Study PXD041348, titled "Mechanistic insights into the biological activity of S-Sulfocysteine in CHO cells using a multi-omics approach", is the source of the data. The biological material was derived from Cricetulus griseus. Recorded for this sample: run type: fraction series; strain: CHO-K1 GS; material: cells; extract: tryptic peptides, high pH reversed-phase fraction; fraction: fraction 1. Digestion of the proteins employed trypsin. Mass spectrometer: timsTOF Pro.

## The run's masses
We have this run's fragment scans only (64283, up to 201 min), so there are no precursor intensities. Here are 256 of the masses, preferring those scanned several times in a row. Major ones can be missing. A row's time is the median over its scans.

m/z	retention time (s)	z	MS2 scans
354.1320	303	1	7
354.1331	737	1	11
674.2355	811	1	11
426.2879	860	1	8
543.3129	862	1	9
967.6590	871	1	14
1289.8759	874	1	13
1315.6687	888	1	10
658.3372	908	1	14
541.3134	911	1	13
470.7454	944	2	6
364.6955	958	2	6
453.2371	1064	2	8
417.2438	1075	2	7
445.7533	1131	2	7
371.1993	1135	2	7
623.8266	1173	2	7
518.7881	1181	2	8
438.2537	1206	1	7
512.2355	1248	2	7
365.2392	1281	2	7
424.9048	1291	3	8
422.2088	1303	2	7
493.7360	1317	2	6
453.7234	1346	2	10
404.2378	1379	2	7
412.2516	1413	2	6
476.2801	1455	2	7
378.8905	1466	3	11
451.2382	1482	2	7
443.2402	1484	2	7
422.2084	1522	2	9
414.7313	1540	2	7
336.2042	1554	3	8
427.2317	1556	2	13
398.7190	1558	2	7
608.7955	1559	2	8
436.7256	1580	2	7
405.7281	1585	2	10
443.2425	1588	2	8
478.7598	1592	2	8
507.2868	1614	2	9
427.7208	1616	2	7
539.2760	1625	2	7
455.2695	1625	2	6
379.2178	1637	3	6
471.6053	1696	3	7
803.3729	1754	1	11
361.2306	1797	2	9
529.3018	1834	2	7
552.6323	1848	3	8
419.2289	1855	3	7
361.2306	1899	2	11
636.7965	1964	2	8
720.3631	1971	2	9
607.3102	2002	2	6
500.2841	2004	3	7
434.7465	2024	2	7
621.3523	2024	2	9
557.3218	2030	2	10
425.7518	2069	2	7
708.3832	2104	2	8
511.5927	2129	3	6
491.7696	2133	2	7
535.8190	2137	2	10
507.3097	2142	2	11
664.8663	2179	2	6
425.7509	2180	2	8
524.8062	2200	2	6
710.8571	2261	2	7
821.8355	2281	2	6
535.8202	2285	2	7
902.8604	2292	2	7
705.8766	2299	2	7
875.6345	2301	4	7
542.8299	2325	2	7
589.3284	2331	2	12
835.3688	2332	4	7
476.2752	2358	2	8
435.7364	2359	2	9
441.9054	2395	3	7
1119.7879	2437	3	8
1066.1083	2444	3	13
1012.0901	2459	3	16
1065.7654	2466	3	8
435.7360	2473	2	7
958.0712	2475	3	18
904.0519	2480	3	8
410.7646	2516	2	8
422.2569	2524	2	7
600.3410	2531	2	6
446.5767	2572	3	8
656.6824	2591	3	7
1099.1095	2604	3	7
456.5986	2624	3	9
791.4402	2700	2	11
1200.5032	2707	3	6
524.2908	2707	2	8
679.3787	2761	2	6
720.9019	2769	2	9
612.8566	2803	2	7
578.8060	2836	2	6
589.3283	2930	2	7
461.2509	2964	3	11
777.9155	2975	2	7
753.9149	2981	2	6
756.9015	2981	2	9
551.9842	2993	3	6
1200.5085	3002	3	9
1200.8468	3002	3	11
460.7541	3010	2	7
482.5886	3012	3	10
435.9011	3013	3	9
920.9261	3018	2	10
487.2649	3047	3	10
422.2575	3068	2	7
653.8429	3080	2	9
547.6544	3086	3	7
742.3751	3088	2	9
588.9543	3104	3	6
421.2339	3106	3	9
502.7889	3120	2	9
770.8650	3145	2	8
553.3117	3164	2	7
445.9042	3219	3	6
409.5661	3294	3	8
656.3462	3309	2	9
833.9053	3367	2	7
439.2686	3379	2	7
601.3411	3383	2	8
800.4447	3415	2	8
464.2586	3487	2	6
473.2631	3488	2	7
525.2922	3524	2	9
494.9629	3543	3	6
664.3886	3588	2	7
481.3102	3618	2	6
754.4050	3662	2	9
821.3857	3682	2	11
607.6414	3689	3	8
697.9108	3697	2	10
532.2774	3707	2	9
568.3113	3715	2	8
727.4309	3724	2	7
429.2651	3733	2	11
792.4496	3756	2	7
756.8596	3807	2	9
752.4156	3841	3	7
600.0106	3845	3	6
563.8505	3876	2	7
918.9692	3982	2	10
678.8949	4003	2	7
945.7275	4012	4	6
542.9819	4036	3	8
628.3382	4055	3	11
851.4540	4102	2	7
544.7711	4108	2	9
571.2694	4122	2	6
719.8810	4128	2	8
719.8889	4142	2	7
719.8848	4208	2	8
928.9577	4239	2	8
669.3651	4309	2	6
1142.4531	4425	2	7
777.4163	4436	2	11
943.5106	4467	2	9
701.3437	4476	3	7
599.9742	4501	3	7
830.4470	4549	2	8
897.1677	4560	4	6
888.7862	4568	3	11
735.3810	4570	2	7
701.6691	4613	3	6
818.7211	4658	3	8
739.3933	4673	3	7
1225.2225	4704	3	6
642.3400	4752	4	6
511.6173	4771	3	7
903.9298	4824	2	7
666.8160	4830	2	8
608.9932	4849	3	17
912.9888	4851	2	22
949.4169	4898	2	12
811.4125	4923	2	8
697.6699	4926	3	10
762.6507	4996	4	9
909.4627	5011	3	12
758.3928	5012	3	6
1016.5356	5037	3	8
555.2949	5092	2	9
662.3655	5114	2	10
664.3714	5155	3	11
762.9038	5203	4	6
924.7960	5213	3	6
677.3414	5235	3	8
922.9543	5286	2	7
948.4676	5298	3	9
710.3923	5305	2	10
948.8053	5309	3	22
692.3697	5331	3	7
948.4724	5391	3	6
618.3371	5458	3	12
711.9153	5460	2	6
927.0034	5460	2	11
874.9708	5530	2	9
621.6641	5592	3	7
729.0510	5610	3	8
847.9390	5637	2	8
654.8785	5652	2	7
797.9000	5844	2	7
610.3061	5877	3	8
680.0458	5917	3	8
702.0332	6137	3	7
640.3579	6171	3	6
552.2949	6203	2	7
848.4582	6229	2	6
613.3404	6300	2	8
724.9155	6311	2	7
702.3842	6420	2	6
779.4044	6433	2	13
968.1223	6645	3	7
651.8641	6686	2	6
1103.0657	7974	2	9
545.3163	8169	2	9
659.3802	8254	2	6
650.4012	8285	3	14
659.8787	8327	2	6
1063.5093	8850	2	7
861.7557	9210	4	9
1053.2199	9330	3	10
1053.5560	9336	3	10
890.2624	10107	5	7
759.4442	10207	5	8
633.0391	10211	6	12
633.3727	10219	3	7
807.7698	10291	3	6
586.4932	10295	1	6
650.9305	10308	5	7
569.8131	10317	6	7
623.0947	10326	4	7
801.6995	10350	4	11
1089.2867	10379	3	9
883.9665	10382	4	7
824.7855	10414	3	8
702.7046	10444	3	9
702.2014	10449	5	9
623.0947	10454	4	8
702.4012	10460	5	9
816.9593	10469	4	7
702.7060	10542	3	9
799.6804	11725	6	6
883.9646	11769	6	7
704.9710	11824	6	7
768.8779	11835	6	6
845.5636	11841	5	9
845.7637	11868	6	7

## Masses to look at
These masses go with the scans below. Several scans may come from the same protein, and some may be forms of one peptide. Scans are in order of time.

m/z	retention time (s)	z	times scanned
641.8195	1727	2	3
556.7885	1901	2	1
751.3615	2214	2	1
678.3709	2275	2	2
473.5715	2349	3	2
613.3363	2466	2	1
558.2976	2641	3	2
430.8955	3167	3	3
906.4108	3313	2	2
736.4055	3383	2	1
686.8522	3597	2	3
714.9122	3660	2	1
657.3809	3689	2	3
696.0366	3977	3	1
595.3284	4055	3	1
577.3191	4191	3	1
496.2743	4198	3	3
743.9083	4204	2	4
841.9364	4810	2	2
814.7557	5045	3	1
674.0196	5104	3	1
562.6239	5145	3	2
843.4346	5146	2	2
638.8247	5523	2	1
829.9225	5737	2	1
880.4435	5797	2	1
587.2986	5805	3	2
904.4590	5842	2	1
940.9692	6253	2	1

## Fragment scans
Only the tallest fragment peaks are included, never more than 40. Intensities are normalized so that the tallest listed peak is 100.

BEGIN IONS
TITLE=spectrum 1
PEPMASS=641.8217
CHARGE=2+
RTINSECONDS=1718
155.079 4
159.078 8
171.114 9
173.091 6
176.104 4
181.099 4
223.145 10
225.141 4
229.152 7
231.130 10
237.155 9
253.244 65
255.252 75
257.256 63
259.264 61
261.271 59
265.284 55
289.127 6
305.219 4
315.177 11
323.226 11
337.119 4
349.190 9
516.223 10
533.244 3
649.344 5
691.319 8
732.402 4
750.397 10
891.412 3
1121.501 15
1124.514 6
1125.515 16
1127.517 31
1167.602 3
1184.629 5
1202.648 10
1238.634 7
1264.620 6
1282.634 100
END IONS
Best hit: [TMTpro]-SAEGTPTC[Carbamidomethyl]R [90%]
Explained peaks: 533.24 -> y4; 691.32 -> y6; 891.41 -> y8; 649.34 -> b4; 750.40 -> b5; 516.22 -> y4-NH3; 1282.63 -> prec

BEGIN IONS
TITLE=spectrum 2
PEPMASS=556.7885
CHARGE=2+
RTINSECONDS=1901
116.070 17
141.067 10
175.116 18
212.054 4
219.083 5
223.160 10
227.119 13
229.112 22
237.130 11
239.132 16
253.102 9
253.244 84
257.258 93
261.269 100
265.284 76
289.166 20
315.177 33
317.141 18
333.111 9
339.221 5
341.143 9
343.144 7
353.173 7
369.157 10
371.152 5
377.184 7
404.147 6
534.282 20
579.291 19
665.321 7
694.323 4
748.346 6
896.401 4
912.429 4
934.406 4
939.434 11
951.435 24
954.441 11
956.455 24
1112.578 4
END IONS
Best hit: [TMTpro]-NDMTTAR [90%]
Explained peaks: 175.12 -> y1; 579.29 -> y5; 694.32 -> y6; 534.28 -> b2; 665.32 -> b3

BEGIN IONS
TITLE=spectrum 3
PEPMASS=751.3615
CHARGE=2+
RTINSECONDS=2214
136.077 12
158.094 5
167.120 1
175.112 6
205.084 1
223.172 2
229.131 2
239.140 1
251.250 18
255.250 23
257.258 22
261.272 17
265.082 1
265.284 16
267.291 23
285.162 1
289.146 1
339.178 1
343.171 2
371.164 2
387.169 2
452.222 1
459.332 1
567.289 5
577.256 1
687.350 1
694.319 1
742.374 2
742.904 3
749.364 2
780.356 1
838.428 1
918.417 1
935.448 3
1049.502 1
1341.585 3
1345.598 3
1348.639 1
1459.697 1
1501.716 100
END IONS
Best hit: [TMTpro]-NESNADTYAGR [55%]
Explained peaks: 567.29 -> y5; 749.36 -> b4; 935.45 -> b6; 158.09 -> y1-NH3; 918.42 -> b6-NH3; 1501.72 -> prec; 136.08 -> Y immonium

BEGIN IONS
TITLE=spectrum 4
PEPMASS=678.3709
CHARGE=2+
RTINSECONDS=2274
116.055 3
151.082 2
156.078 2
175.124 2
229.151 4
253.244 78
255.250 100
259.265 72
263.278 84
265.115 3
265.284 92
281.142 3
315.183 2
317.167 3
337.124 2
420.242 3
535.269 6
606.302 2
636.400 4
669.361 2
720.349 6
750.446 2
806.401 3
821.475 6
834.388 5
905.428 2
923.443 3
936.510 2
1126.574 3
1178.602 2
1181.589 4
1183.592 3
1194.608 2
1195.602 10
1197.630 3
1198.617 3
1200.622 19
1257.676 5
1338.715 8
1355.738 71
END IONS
Best hit: unknown

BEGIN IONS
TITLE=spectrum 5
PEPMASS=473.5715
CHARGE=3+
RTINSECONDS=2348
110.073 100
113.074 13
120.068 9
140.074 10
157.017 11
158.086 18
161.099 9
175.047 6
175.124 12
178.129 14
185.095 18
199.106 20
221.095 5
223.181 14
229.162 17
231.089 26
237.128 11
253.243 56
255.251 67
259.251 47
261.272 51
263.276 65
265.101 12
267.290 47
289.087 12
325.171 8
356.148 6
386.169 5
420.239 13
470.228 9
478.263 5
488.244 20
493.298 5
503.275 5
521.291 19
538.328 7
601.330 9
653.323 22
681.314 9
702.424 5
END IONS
Best hit: [TMTpro]-DTC[Carbamidomethyl]HLPESR [98%]
Explained peaks: 488.24 -> y4; 601.33 -> y5; 420.24 -> b1; 521.29 -> b2; 681.31 -> b3; 470.23 -> y4-H2O; 503.28 -> b2-H2O; 493.30 -> a2; 653.32 -> a3; 110.07 -> H immonium

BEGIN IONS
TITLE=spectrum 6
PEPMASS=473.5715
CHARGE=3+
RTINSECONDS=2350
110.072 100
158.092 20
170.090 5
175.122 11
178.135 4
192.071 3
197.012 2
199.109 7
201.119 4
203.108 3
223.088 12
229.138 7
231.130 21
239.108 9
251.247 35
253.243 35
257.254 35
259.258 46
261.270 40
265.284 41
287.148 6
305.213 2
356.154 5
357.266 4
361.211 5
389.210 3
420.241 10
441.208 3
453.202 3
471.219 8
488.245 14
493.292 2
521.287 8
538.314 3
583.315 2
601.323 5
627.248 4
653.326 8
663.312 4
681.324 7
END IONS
Same precursor as scan 5 and at about the same time. Shared peaks include that scan's b1, b2, b3, y4 and y5.
Best hit: [TMTpro]-DTC[Carbamidomethyl]HLPESR [99%]
Explained peaks: 175.12 -> y1; 488.25 -> y4; 601.32 -> y5; 420.24 -> b1; 521.29 -> b2; 681.32 -> b3; 158.09 -> y1-NH3; 471.22 -> y4-NH3; 583.32 -> y5-H2O; 441.21 -> y7-NH3^2; 663.31 -> b3-H2O; 493.29 -> a2; 653.33 -> a3; 110.07 -> H immonium; 305.21 -> intact tag

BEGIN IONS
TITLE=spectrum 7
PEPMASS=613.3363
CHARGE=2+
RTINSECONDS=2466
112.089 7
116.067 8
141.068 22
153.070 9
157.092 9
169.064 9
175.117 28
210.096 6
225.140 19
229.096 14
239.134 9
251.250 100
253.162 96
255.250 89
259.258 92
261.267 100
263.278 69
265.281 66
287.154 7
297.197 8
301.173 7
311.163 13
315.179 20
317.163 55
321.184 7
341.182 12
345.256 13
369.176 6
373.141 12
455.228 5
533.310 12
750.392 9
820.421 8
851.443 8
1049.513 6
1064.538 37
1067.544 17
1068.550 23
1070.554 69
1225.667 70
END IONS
Best hit: [TMTpro]-TTGEGTSLR [90%]
Explained peaks: 175.12 -> y1; 533.31 -> y5; 820.42 -> y8; 750.39 -> b5; 851.44 -> b6; 1225.67 -> prec

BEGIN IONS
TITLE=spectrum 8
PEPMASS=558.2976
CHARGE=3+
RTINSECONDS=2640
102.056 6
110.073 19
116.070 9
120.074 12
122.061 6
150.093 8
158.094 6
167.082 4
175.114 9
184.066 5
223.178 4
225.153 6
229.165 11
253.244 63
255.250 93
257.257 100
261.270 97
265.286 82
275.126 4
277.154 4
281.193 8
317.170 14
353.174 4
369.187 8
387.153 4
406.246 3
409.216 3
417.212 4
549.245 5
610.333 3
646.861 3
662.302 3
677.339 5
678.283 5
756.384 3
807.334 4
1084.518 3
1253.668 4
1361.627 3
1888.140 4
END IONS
Best hit: [TMTpro]-EK[TMTpro]EEEMNR [90%]
Explained peaks: 549.25 -> y4; 275.13 -> y4^2; 678.28 -> y5; 807.33 -> y6; 1253.67 -> b5; 158.09 -> y1-NH3; 102.06 -> E immonium

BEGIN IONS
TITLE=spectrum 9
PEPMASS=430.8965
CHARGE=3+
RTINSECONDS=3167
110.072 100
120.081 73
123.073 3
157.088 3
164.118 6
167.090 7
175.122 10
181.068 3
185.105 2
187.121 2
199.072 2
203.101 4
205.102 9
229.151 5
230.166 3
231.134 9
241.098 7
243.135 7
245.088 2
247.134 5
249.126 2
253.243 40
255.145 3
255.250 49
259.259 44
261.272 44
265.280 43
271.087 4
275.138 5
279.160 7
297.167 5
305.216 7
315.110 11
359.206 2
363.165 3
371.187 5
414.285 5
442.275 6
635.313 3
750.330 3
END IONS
Best hit: [TMTpro]-HVDEFSPR [98%]
Explained peaks: 175.12 -> y1; 359.21 -> y3; 635.31 -> y5; 750.33 -> y6; 442.28 -> b1; 255.15 -> y2-NH3; 414.29 -> a1; 110.07 -> H immonium; 120.08 -> F immonium; 305.22 -> intact tag

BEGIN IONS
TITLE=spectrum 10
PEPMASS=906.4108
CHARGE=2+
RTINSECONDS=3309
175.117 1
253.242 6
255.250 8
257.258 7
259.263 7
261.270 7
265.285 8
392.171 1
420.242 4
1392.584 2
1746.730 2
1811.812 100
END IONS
Best hit: [TMTpro]-DPGGLSAGSGSDDGC[Carbamidomethyl]R [60%]
Explained peaks: 175.12 -> y1; 392.17 -> y3; 1392.58 -> y15; 420.24 -> b1; 1811.81 -> prec

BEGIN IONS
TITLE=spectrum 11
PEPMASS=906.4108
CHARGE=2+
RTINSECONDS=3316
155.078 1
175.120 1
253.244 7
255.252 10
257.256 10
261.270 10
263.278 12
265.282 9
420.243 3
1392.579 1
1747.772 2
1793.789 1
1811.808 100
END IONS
Best hit: [TMTpro]-DPGGLSAGSGSDDGC[Carbamidomethyl]R [60%]
Explained peaks: 175.12 -> y1; 1392.58 -> y15; 420.24 -> b1; 1811.81 -> prec

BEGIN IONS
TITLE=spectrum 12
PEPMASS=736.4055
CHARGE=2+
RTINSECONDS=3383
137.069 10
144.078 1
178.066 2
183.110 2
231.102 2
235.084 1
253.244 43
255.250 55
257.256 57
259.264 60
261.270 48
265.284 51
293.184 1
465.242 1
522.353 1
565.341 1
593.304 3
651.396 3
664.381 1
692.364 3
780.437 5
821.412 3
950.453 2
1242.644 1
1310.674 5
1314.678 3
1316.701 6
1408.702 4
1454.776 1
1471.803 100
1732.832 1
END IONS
Best hit: [TMTpro]-C[Carbamidomethyl]QVEEAK[TMTpro] [90%]
Explained peaks: 522.35 -> y2; 651.40 -> y3; 780.44 -> y4; 465.24 -> b1; 593.30 -> b2; 692.36 -> b3; 821.41 -> b4; 950.45 -> b5; 664.38 -> a3; 1471.80 -> prec

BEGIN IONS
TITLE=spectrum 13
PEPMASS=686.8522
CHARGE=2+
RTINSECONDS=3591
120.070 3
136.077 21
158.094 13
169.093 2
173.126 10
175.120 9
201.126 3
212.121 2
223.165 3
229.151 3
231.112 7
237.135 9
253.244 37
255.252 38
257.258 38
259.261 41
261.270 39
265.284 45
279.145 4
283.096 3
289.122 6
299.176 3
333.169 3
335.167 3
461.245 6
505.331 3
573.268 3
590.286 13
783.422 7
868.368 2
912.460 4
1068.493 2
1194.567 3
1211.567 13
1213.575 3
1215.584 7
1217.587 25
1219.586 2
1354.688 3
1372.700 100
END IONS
Best hit: [TMTpro]-SIYDETQGR [90%]
Explained peaks: 175.12 -> y1; 461.25 -> y4; 590.29 -> y5; 868.37 -> y7; 505.33 -> b2; 783.42 -> b4; 912.46 -> b5; 158.09 -> y1-NH3; 573.27 -> y5-NH3; 1372.70 -> prec; 136.08 -> Y immonium

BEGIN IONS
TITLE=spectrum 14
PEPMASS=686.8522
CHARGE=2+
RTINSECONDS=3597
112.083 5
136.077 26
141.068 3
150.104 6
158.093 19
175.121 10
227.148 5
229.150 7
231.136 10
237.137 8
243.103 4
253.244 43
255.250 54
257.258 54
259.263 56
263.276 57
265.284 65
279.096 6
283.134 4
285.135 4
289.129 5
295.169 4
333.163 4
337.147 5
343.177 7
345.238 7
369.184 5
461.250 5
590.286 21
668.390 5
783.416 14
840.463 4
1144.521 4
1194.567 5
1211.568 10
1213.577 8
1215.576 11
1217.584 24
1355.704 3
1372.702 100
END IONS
Best hit: [TMTpro]-SIYDETQGR [99%]
Explained peaks: 590.29 -> y5; 668.39 -> b3; 783.42 -> b4; 158.09 -> y1-NH3; 1372.70 -> prec; 136.08 -> Y immonium

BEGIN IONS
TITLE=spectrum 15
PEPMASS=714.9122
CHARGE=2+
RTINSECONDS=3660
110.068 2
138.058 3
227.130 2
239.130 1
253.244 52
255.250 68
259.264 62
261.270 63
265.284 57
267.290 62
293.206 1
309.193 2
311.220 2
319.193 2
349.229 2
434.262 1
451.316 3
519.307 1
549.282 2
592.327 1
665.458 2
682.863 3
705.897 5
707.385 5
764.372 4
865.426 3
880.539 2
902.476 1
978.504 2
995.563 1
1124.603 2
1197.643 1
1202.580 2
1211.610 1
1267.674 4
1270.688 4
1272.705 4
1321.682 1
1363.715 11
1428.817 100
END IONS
Best hit: [TMTpro]-EDSQTLK[TMTpro] [90%]
Explained peaks: 451.32 -> y1; 665.46 -> y3; 880.54 -> y5; 995.56 -> y6; 434.26 -> b1; 549.28 -> b2; 764.37 -> b4; 865.43 -> b5; 978.50 -> b6; 705.90 -> prec-H2O^2; 1428.82 -> prec

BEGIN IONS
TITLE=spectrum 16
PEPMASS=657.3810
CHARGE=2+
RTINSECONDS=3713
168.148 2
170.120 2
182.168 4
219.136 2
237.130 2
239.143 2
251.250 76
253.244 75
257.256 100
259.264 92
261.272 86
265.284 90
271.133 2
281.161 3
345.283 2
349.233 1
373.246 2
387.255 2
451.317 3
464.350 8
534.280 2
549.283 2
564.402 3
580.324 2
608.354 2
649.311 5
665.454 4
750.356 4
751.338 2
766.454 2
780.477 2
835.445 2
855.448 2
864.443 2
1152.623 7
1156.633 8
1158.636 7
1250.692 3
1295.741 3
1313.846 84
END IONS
Best hit: [TMTpro]-GGDDTLK[TMTpro] [90%]
Explained peaks: 451.32 -> y1; 564.40 -> y2; 665.45 -> y3; 780.48 -> y4; 534.28 -> b3; 649.31 -> b4; 750.36 -> b5

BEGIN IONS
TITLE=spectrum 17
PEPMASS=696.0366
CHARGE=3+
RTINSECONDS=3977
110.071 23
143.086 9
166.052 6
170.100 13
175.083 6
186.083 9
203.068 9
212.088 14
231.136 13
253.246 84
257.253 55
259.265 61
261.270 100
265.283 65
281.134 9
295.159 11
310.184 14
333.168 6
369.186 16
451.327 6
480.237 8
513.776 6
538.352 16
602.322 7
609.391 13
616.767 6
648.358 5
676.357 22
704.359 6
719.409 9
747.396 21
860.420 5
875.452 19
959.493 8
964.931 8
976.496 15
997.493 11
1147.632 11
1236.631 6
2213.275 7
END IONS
Best hit: [TMTpro]-QEGGAQTLGSDEASK[TMTpro] [99%]
Explained peaks: 451.33 -> y1; 538.35 -> y2; 609.39 -> y3; 997.49 -> y7; 676.36 -> b4; 747.40 -> b5; 875.45 -> b6; 976.50 -> b7

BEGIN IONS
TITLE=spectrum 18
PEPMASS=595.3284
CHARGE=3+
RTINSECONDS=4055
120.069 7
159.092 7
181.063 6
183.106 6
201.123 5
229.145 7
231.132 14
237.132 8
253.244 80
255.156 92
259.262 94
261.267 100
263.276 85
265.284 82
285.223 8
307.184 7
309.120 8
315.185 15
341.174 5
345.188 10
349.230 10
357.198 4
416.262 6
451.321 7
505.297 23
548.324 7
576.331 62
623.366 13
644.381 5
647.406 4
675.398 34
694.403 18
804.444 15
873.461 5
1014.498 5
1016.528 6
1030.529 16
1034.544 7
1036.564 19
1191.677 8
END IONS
Best hit: [TMTpro]-AEAVESAQAGDK[TMTpro] [99%]
Explained peaks: 451.32 -> y1; 623.37 -> y3; 694.40 -> y4; 505.30 -> b2; 576.33 -> b3; 675.40 -> b4; 804.44 -> b5; 873.46 -> b6-H2O; 647.41 -> a4

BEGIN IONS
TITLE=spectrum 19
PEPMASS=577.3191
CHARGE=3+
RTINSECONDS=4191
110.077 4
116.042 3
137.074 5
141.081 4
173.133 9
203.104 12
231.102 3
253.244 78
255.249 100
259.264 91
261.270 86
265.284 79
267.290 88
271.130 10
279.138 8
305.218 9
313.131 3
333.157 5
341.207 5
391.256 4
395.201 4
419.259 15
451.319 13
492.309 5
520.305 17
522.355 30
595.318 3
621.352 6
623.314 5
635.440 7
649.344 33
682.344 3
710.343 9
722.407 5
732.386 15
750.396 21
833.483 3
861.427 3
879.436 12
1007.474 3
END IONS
Best hit: [TMTpro]-NTETEESLAK[TMTpro] [99%]
Explained peaks: 451.32 -> y1; 522.36 -> y2; 635.44 -> y3; 419.26 -> b1; 520.31 -> b2; 649.34 -> b3; 750.40 -> b4; 879.44 -> b5; 732.39 -> b4-H2O; 861.43 -> b5-H2O; 391.26 -> a1; 492.31 -> a2; 621.35 -> a3

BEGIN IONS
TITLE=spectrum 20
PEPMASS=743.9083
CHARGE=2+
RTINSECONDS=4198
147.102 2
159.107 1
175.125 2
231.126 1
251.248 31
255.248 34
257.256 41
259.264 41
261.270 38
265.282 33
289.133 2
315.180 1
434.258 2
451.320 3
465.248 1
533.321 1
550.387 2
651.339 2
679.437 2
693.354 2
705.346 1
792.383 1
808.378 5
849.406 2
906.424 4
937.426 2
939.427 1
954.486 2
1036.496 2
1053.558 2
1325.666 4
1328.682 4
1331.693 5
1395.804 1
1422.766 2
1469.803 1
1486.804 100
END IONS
Best hit: [TMTpro]-EVC[Carbamidomethyl]DEVK[TMTpro] [90%]
Explained peaks: 451.32 -> y1; 550.39 -> y2; 679.44 -> y3; 954.49 -> y5; 1053.56 -> y6; 434.26 -> b1; 533.32 -> b2; 693.35 -> b3; 808.38 -> b4; 937.43 -> b5; 1036.50 -> b6; 1486.80 -> prec

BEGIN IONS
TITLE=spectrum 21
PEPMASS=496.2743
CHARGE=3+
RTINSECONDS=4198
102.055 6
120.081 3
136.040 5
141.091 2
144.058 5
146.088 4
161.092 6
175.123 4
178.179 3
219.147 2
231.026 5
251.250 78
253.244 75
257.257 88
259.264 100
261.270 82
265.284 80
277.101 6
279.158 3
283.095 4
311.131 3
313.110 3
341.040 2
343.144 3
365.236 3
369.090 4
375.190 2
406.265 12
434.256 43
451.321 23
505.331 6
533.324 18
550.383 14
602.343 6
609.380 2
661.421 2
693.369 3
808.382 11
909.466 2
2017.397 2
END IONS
The same neutral mass as scan 20, in a different charge state and at about the same time. The peaks in common include that scan's b1, b2, b4, y1 and y2.
Best hit: [TMTpro]-EVC[Carbamidomethyl]DEVK[TMTpro] [99%]
Explained peaks: 451.32 -> y1; 550.38 -> y2; 434.26 -> b1; 533.32 -> b2; 808.38 -> b4; 661.42 -> y3-H2O; 406.27 -> a1; 505.33 -> a2; 102.06 -> E immonium

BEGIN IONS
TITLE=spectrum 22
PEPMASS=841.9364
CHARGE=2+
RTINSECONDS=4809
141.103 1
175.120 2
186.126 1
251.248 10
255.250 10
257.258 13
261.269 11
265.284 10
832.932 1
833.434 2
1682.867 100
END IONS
Best hit: [TMTpro]-LC[Carbamidomethyl]TNVTESEVAR [60%]
Explained peaks: 175.12 -> y1; 832.93 -> prec-H2O^2; 833.43 -> prec-NH3^2; 1682.87 -> prec

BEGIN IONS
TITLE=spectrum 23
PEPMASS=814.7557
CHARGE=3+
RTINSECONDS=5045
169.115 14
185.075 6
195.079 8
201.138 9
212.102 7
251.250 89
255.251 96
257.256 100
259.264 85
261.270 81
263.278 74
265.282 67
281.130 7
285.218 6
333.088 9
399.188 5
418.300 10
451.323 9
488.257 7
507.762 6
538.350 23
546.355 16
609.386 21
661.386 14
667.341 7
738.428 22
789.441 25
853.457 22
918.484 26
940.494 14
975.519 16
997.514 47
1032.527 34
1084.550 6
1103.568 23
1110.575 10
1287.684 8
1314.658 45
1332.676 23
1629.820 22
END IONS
Against scan 17, this peptide measures about 356.16 Da heavier. Shared peaks include scan 17's y1, y2, y3 and y7. Shifted by that mass: scan 17's b4 to 1032.53 (b7 here), b5 to 1103.57 (b8 here), b7 to 1332.68 (b10 here).
Best hit: [TMTpro]-LQDQEGGAQTLGSDEASK[TMTpro] [99%]
Explained peaks: 451.32 -> y1; 538.35 -> y2; 609.39 -> y3; 738.43 -> y4; 853.46 -> y5; 940.49 -> y6; 997.51 -> y7; 1110.58 -> y8; 418.30 -> b1; 546.36 -> b2; 661.39 -> b3; 789.44 -> b4; 918.48 -> b5; 975.52 -> b6; 1032.53 -> b7; 1103.57 -> b8; 1332.68 -> b10; 1314.66 -> b10-H2O

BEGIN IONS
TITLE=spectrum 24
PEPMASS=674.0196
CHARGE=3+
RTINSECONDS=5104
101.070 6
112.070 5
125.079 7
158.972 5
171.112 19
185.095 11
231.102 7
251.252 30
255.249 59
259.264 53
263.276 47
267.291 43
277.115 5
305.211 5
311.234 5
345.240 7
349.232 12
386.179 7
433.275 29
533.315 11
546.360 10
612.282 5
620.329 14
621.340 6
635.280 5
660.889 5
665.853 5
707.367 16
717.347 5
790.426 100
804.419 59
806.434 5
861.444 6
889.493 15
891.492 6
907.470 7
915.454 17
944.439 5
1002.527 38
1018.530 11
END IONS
Best hit: [TMTpro]-QIEDVEPTPSSSSAIR [99%]
Explained peaks: 620.33 -> y6; 707.37 -> y7; 804.42 -> y8; 1002.53 -> y10; 433.28 -> b1; 546.36 -> b2; 790.43 -> b4; 889.49 -> b5; 1018.53 -> b6; 101.07 -> Q immonium

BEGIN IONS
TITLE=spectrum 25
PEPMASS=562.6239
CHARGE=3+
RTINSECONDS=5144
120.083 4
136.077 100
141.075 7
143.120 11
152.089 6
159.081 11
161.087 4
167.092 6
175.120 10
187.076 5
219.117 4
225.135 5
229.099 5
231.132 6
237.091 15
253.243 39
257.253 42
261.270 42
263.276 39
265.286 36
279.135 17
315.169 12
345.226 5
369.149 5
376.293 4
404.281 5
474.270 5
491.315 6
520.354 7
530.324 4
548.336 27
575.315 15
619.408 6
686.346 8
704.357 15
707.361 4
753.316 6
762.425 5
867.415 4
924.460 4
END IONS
Best hit: [TMTpro]-VSGVDGYETEGIR [99%]
Explained peaks: 175.12 -> y1; 345.23 -> y3; 474.27 -> y4; 575.32 -> y5; 704.36 -> y6; 867.42 -> y7; 924.46 -> y8; 404.28 -> b1; 491.32 -> b2; 548.34 -> b3; 762.43 -> b5; 686.35 -> y6-H2O; 530.32 -> b3-H2O; 376.29 -> a1; 136.08 -> Y immonium

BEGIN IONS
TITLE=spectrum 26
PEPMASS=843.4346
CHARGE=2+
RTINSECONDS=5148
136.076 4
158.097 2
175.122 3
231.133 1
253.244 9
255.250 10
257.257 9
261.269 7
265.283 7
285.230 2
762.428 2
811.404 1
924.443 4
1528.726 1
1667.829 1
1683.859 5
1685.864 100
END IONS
The same neutral mass as scan 25, at another charge and at about the same time. The peaks in common include scan 25's b5, y1 and y8.
Best hit: [TMTpro]-VSGVDGYETEGIR [60%]
Explained peaks: 175.12 -> y1; 924.44 -> y8; 762.43 -> b5; 1685.86 -> prec; 136.08 -> Y immonium

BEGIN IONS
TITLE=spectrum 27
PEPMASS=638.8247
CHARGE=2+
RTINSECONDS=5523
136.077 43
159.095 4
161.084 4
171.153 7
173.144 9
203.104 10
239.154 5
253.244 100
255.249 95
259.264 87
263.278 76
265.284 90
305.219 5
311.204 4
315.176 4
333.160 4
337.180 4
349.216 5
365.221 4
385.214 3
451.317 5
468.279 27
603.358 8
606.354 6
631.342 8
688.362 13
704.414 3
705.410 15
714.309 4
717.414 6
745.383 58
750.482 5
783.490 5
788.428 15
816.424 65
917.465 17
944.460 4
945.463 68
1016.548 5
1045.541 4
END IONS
Best hit: [TMTpro]-YYGGAEVVD [98%]
Explained peaks: 468.28 -> b1; 631.34 -> b2; 688.36 -> b3; 745.38 -> b4; 816.42 -> b5; 945.46 -> b6; 788.43 -> a5; 917.47 -> a6; 136.08 -> Y immonium

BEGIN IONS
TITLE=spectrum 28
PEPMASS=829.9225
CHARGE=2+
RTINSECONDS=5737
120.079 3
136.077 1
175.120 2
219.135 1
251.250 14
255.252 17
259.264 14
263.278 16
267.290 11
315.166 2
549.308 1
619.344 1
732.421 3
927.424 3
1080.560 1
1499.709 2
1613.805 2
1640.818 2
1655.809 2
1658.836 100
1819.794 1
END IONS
Best hit: [TMTpro]-GQEIPYTFEDR [70%]
Explained peaks: 175.12 -> y1; 927.42 -> y7; 619.34 -> b3; 732.42 -> b4; 1658.84 -> prec; 120.08 -> F immonium; 136.08 -> Y immonium

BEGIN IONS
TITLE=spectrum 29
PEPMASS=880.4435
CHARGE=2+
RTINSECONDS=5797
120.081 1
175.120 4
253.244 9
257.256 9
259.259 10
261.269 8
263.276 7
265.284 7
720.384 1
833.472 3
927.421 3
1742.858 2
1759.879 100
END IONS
Best hit: [TMTpro]-TGQEIPYTFEDR [90%]
Explained peaks: 175.12 -> y1; 927.42 -> y7; 720.38 -> b4; 833.47 -> b5; 1759.88 -> prec; 120.08 -> F immonium

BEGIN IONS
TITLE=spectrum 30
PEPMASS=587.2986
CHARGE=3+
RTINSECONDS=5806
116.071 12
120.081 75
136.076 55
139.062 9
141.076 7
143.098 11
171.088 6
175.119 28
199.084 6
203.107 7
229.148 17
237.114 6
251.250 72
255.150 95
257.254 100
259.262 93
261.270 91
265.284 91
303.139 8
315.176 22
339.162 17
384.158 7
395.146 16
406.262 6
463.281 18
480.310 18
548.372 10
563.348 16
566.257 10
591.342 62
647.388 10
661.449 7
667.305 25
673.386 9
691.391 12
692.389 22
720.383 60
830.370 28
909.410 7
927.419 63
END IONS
Same neutral mass as scan 29, in a different charge state and at about the same time. Shared peaks include that scan's b4, y1 and y7.
Best hit: [TMTpro]-TGQEIPYTFEDR [99%]
Explained peaks: 175.12 -> y1; 566.26 -> y4; 667.31 -> y5; 830.37 -> y6; 927.42 -> y7; 406.26 -> b1; 463.28 -> b2; 591.34 -> b3; 720.38 -> b4; 909.41 -> y7-H2O; 563.35 -> a3; 692.39 -> a4; 120.08 -> F immonium; 136.08 -> Y immonium

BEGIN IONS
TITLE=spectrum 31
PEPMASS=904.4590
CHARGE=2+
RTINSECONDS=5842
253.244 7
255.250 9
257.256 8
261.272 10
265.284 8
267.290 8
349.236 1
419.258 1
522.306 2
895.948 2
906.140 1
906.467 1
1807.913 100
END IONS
Best hit: [TMTpro]-NPAQEEPTDFLSR [60%]
Explained peaks: 522.31 -> y4; 419.26 -> b1; 895.95 -> prec-NH3^2; 1807.91 -> prec

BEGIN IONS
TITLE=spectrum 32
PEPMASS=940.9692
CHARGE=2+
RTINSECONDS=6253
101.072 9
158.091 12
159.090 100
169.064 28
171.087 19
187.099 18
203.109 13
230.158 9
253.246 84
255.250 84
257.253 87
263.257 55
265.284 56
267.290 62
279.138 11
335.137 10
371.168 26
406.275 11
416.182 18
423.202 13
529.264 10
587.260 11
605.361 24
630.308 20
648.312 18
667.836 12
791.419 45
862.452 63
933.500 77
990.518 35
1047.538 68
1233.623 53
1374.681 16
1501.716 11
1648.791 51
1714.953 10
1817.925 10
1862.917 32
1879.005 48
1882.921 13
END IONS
Best hit: [TMTpro]-TQAGEAAGGWTGQETL [99%]
Explained peaks: 648.31 -> y6; 605.36 -> b3; 791.42 -> b5; 862.45 -> b6; 933.50 -> b7; 990.52 -> b8; 1047.54 -> b9; 1233.62 -> b10; 1648.79 -> b14; 529.26 -> y5-H2O; 630.31 -> y6-H2O; 1374.68 -> b12-NH3; 1501.72 -> b13-H2O; 101.07 -> Q immonium; 159.09 -> W immonium

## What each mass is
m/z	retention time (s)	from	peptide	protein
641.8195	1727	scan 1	[TMTpro]-SAEGTPTC[Carbamidomethyl]R	Chaf1b
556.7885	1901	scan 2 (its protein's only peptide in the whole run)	[TMTpro]-NDMTTAR	Gxylt1 (rests on one peptide)
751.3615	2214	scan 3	[TMTpro]-NESNADTYAGR (uncertain)	Smchd1, if the peptide is right
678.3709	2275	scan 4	unknown	-
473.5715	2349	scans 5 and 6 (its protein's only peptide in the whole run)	[TMTpro]-DTC[Carbamidomethyl]HLPESR	Nol8 (rests on one peptide)
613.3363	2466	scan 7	[TMTpro]-TTGEGTSLR	Mcm6
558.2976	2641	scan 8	[TMTpro]-EK[TMTpro]EEEMNR	Wdr70
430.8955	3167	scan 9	[TMTpro]-HVDEFSPR	Mcm6
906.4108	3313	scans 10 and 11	[TMTpro]-DPGGLSAGSGSDDGC[Carbamidomethyl]R (uncertain)	Smchd1, if the peptide is right
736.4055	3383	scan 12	[TMTpro]-C[Carbamidomethyl]QVEEAK[TMTpro]	Smchd1
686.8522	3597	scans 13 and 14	[TMTpro]-SIYDETQGR	Smchd1
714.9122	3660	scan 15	[TMTpro]-EDSQTLK[TMTpro]	Smchd1
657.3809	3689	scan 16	[TMTpro]-GGDDTLK[TMTpro]	Wdr70
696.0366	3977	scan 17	[TMTpro]-QEGGAQTLGSDEASK[TMTpro]	Chaf1b
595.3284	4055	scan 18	[TMTpro]-AEAVESAQAGDK[TMTpro]	Mcm6
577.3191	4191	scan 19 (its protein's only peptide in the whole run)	[TMTpro]-NTETEESLAK[TMTpro]	Guk1 (rests on one peptide)
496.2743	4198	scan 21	[TMTpro]-EVC[Carbamidomethyl]DEVK[TMTpro]	Shmt2
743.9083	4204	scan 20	[TMTpro]-EVC[Carbamidomethyl]DEVK[TMTpro]	Shmt2
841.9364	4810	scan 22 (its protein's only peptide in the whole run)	[TMTpro]-LC[Carbamidomethyl]TNVTESEVAR (uncertain)	Pmpcb, if the peptide is right (rests on one peptide)
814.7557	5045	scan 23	[TMTpro]-LQDQEGGAQTLGSDEASK[TMTpro]	Chaf1b
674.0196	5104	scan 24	[TMTpro]-QIEDVEPTPSSSSAIR	Wdr70
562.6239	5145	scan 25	[TMTpro]-VSGVDGYETEGIR	Mcm6
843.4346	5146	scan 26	[TMTpro]-VSGVDGYETEGIR (uncertain)	Mcm6, if the peptide is right
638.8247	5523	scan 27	[TMTpro]-YYGGAEVVD	Shmt2
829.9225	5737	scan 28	[TMTpro]-GQEIPYTFEDR (uncertain)	Shmt2, if the peptide is right
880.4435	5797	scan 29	[TMTpro]-TGQEIPYTFEDR	Shmt2
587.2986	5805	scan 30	[TMTpro]-TGQEIPYTFEDR	Shmt2
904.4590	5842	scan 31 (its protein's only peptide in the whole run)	[TMTpro]-NPAQEEPTDFLSR (uncertain)	Bcl2l12, if the peptide is right (rests on one peptide)
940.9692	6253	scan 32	[TMTpro]-TQAGEAAGGWTGQETL	Shmt2

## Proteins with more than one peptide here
- Scans 1, 17 and 23: 3 peptides of Chromatin assembly factor 1 subunit B (Chaf1b, A0A061I7A8). These scans cover residues 422-430 and 554-571 of its 573 residues.
- Scans 7, 9, 18 and 25: 4 peptides of DNA replication licensing factor MCM6 (Mcm6, A0A8C2MPK3). These scans cover residues 230-241, 270-282, 379-387 and 408-415 of its 821 residues. Scan 26 may belong here too.
- Scans 8, 16 and 24: 3 peptides of WD repeat-containing protein 70 (Wdr70, G3HJV7). These scans cover residues 62-69, 76-91 and 397-403 of its 654 residues.
- Scans 12, 13, 14 and 15: 3 peptides of Structural maintenance of chromosomes flexible hinge domain-containing protein 1 (Smchd1, A0A9J7F898). These scans cover residues 910-916, 1653-1659 and 1759-1767 of its 2003 residues. Scans 3, 10 and 11 may belong here too.
- Scans 20, 21, 27, 29, 30 and 32: 4 peptides of Serine hydroxymethyltransferase (Shmt2, G3HW36). These scans cover residues 34-49, 105-113, 239-245 and 303-314 of its 504 residues. Scan 28 may belong here too.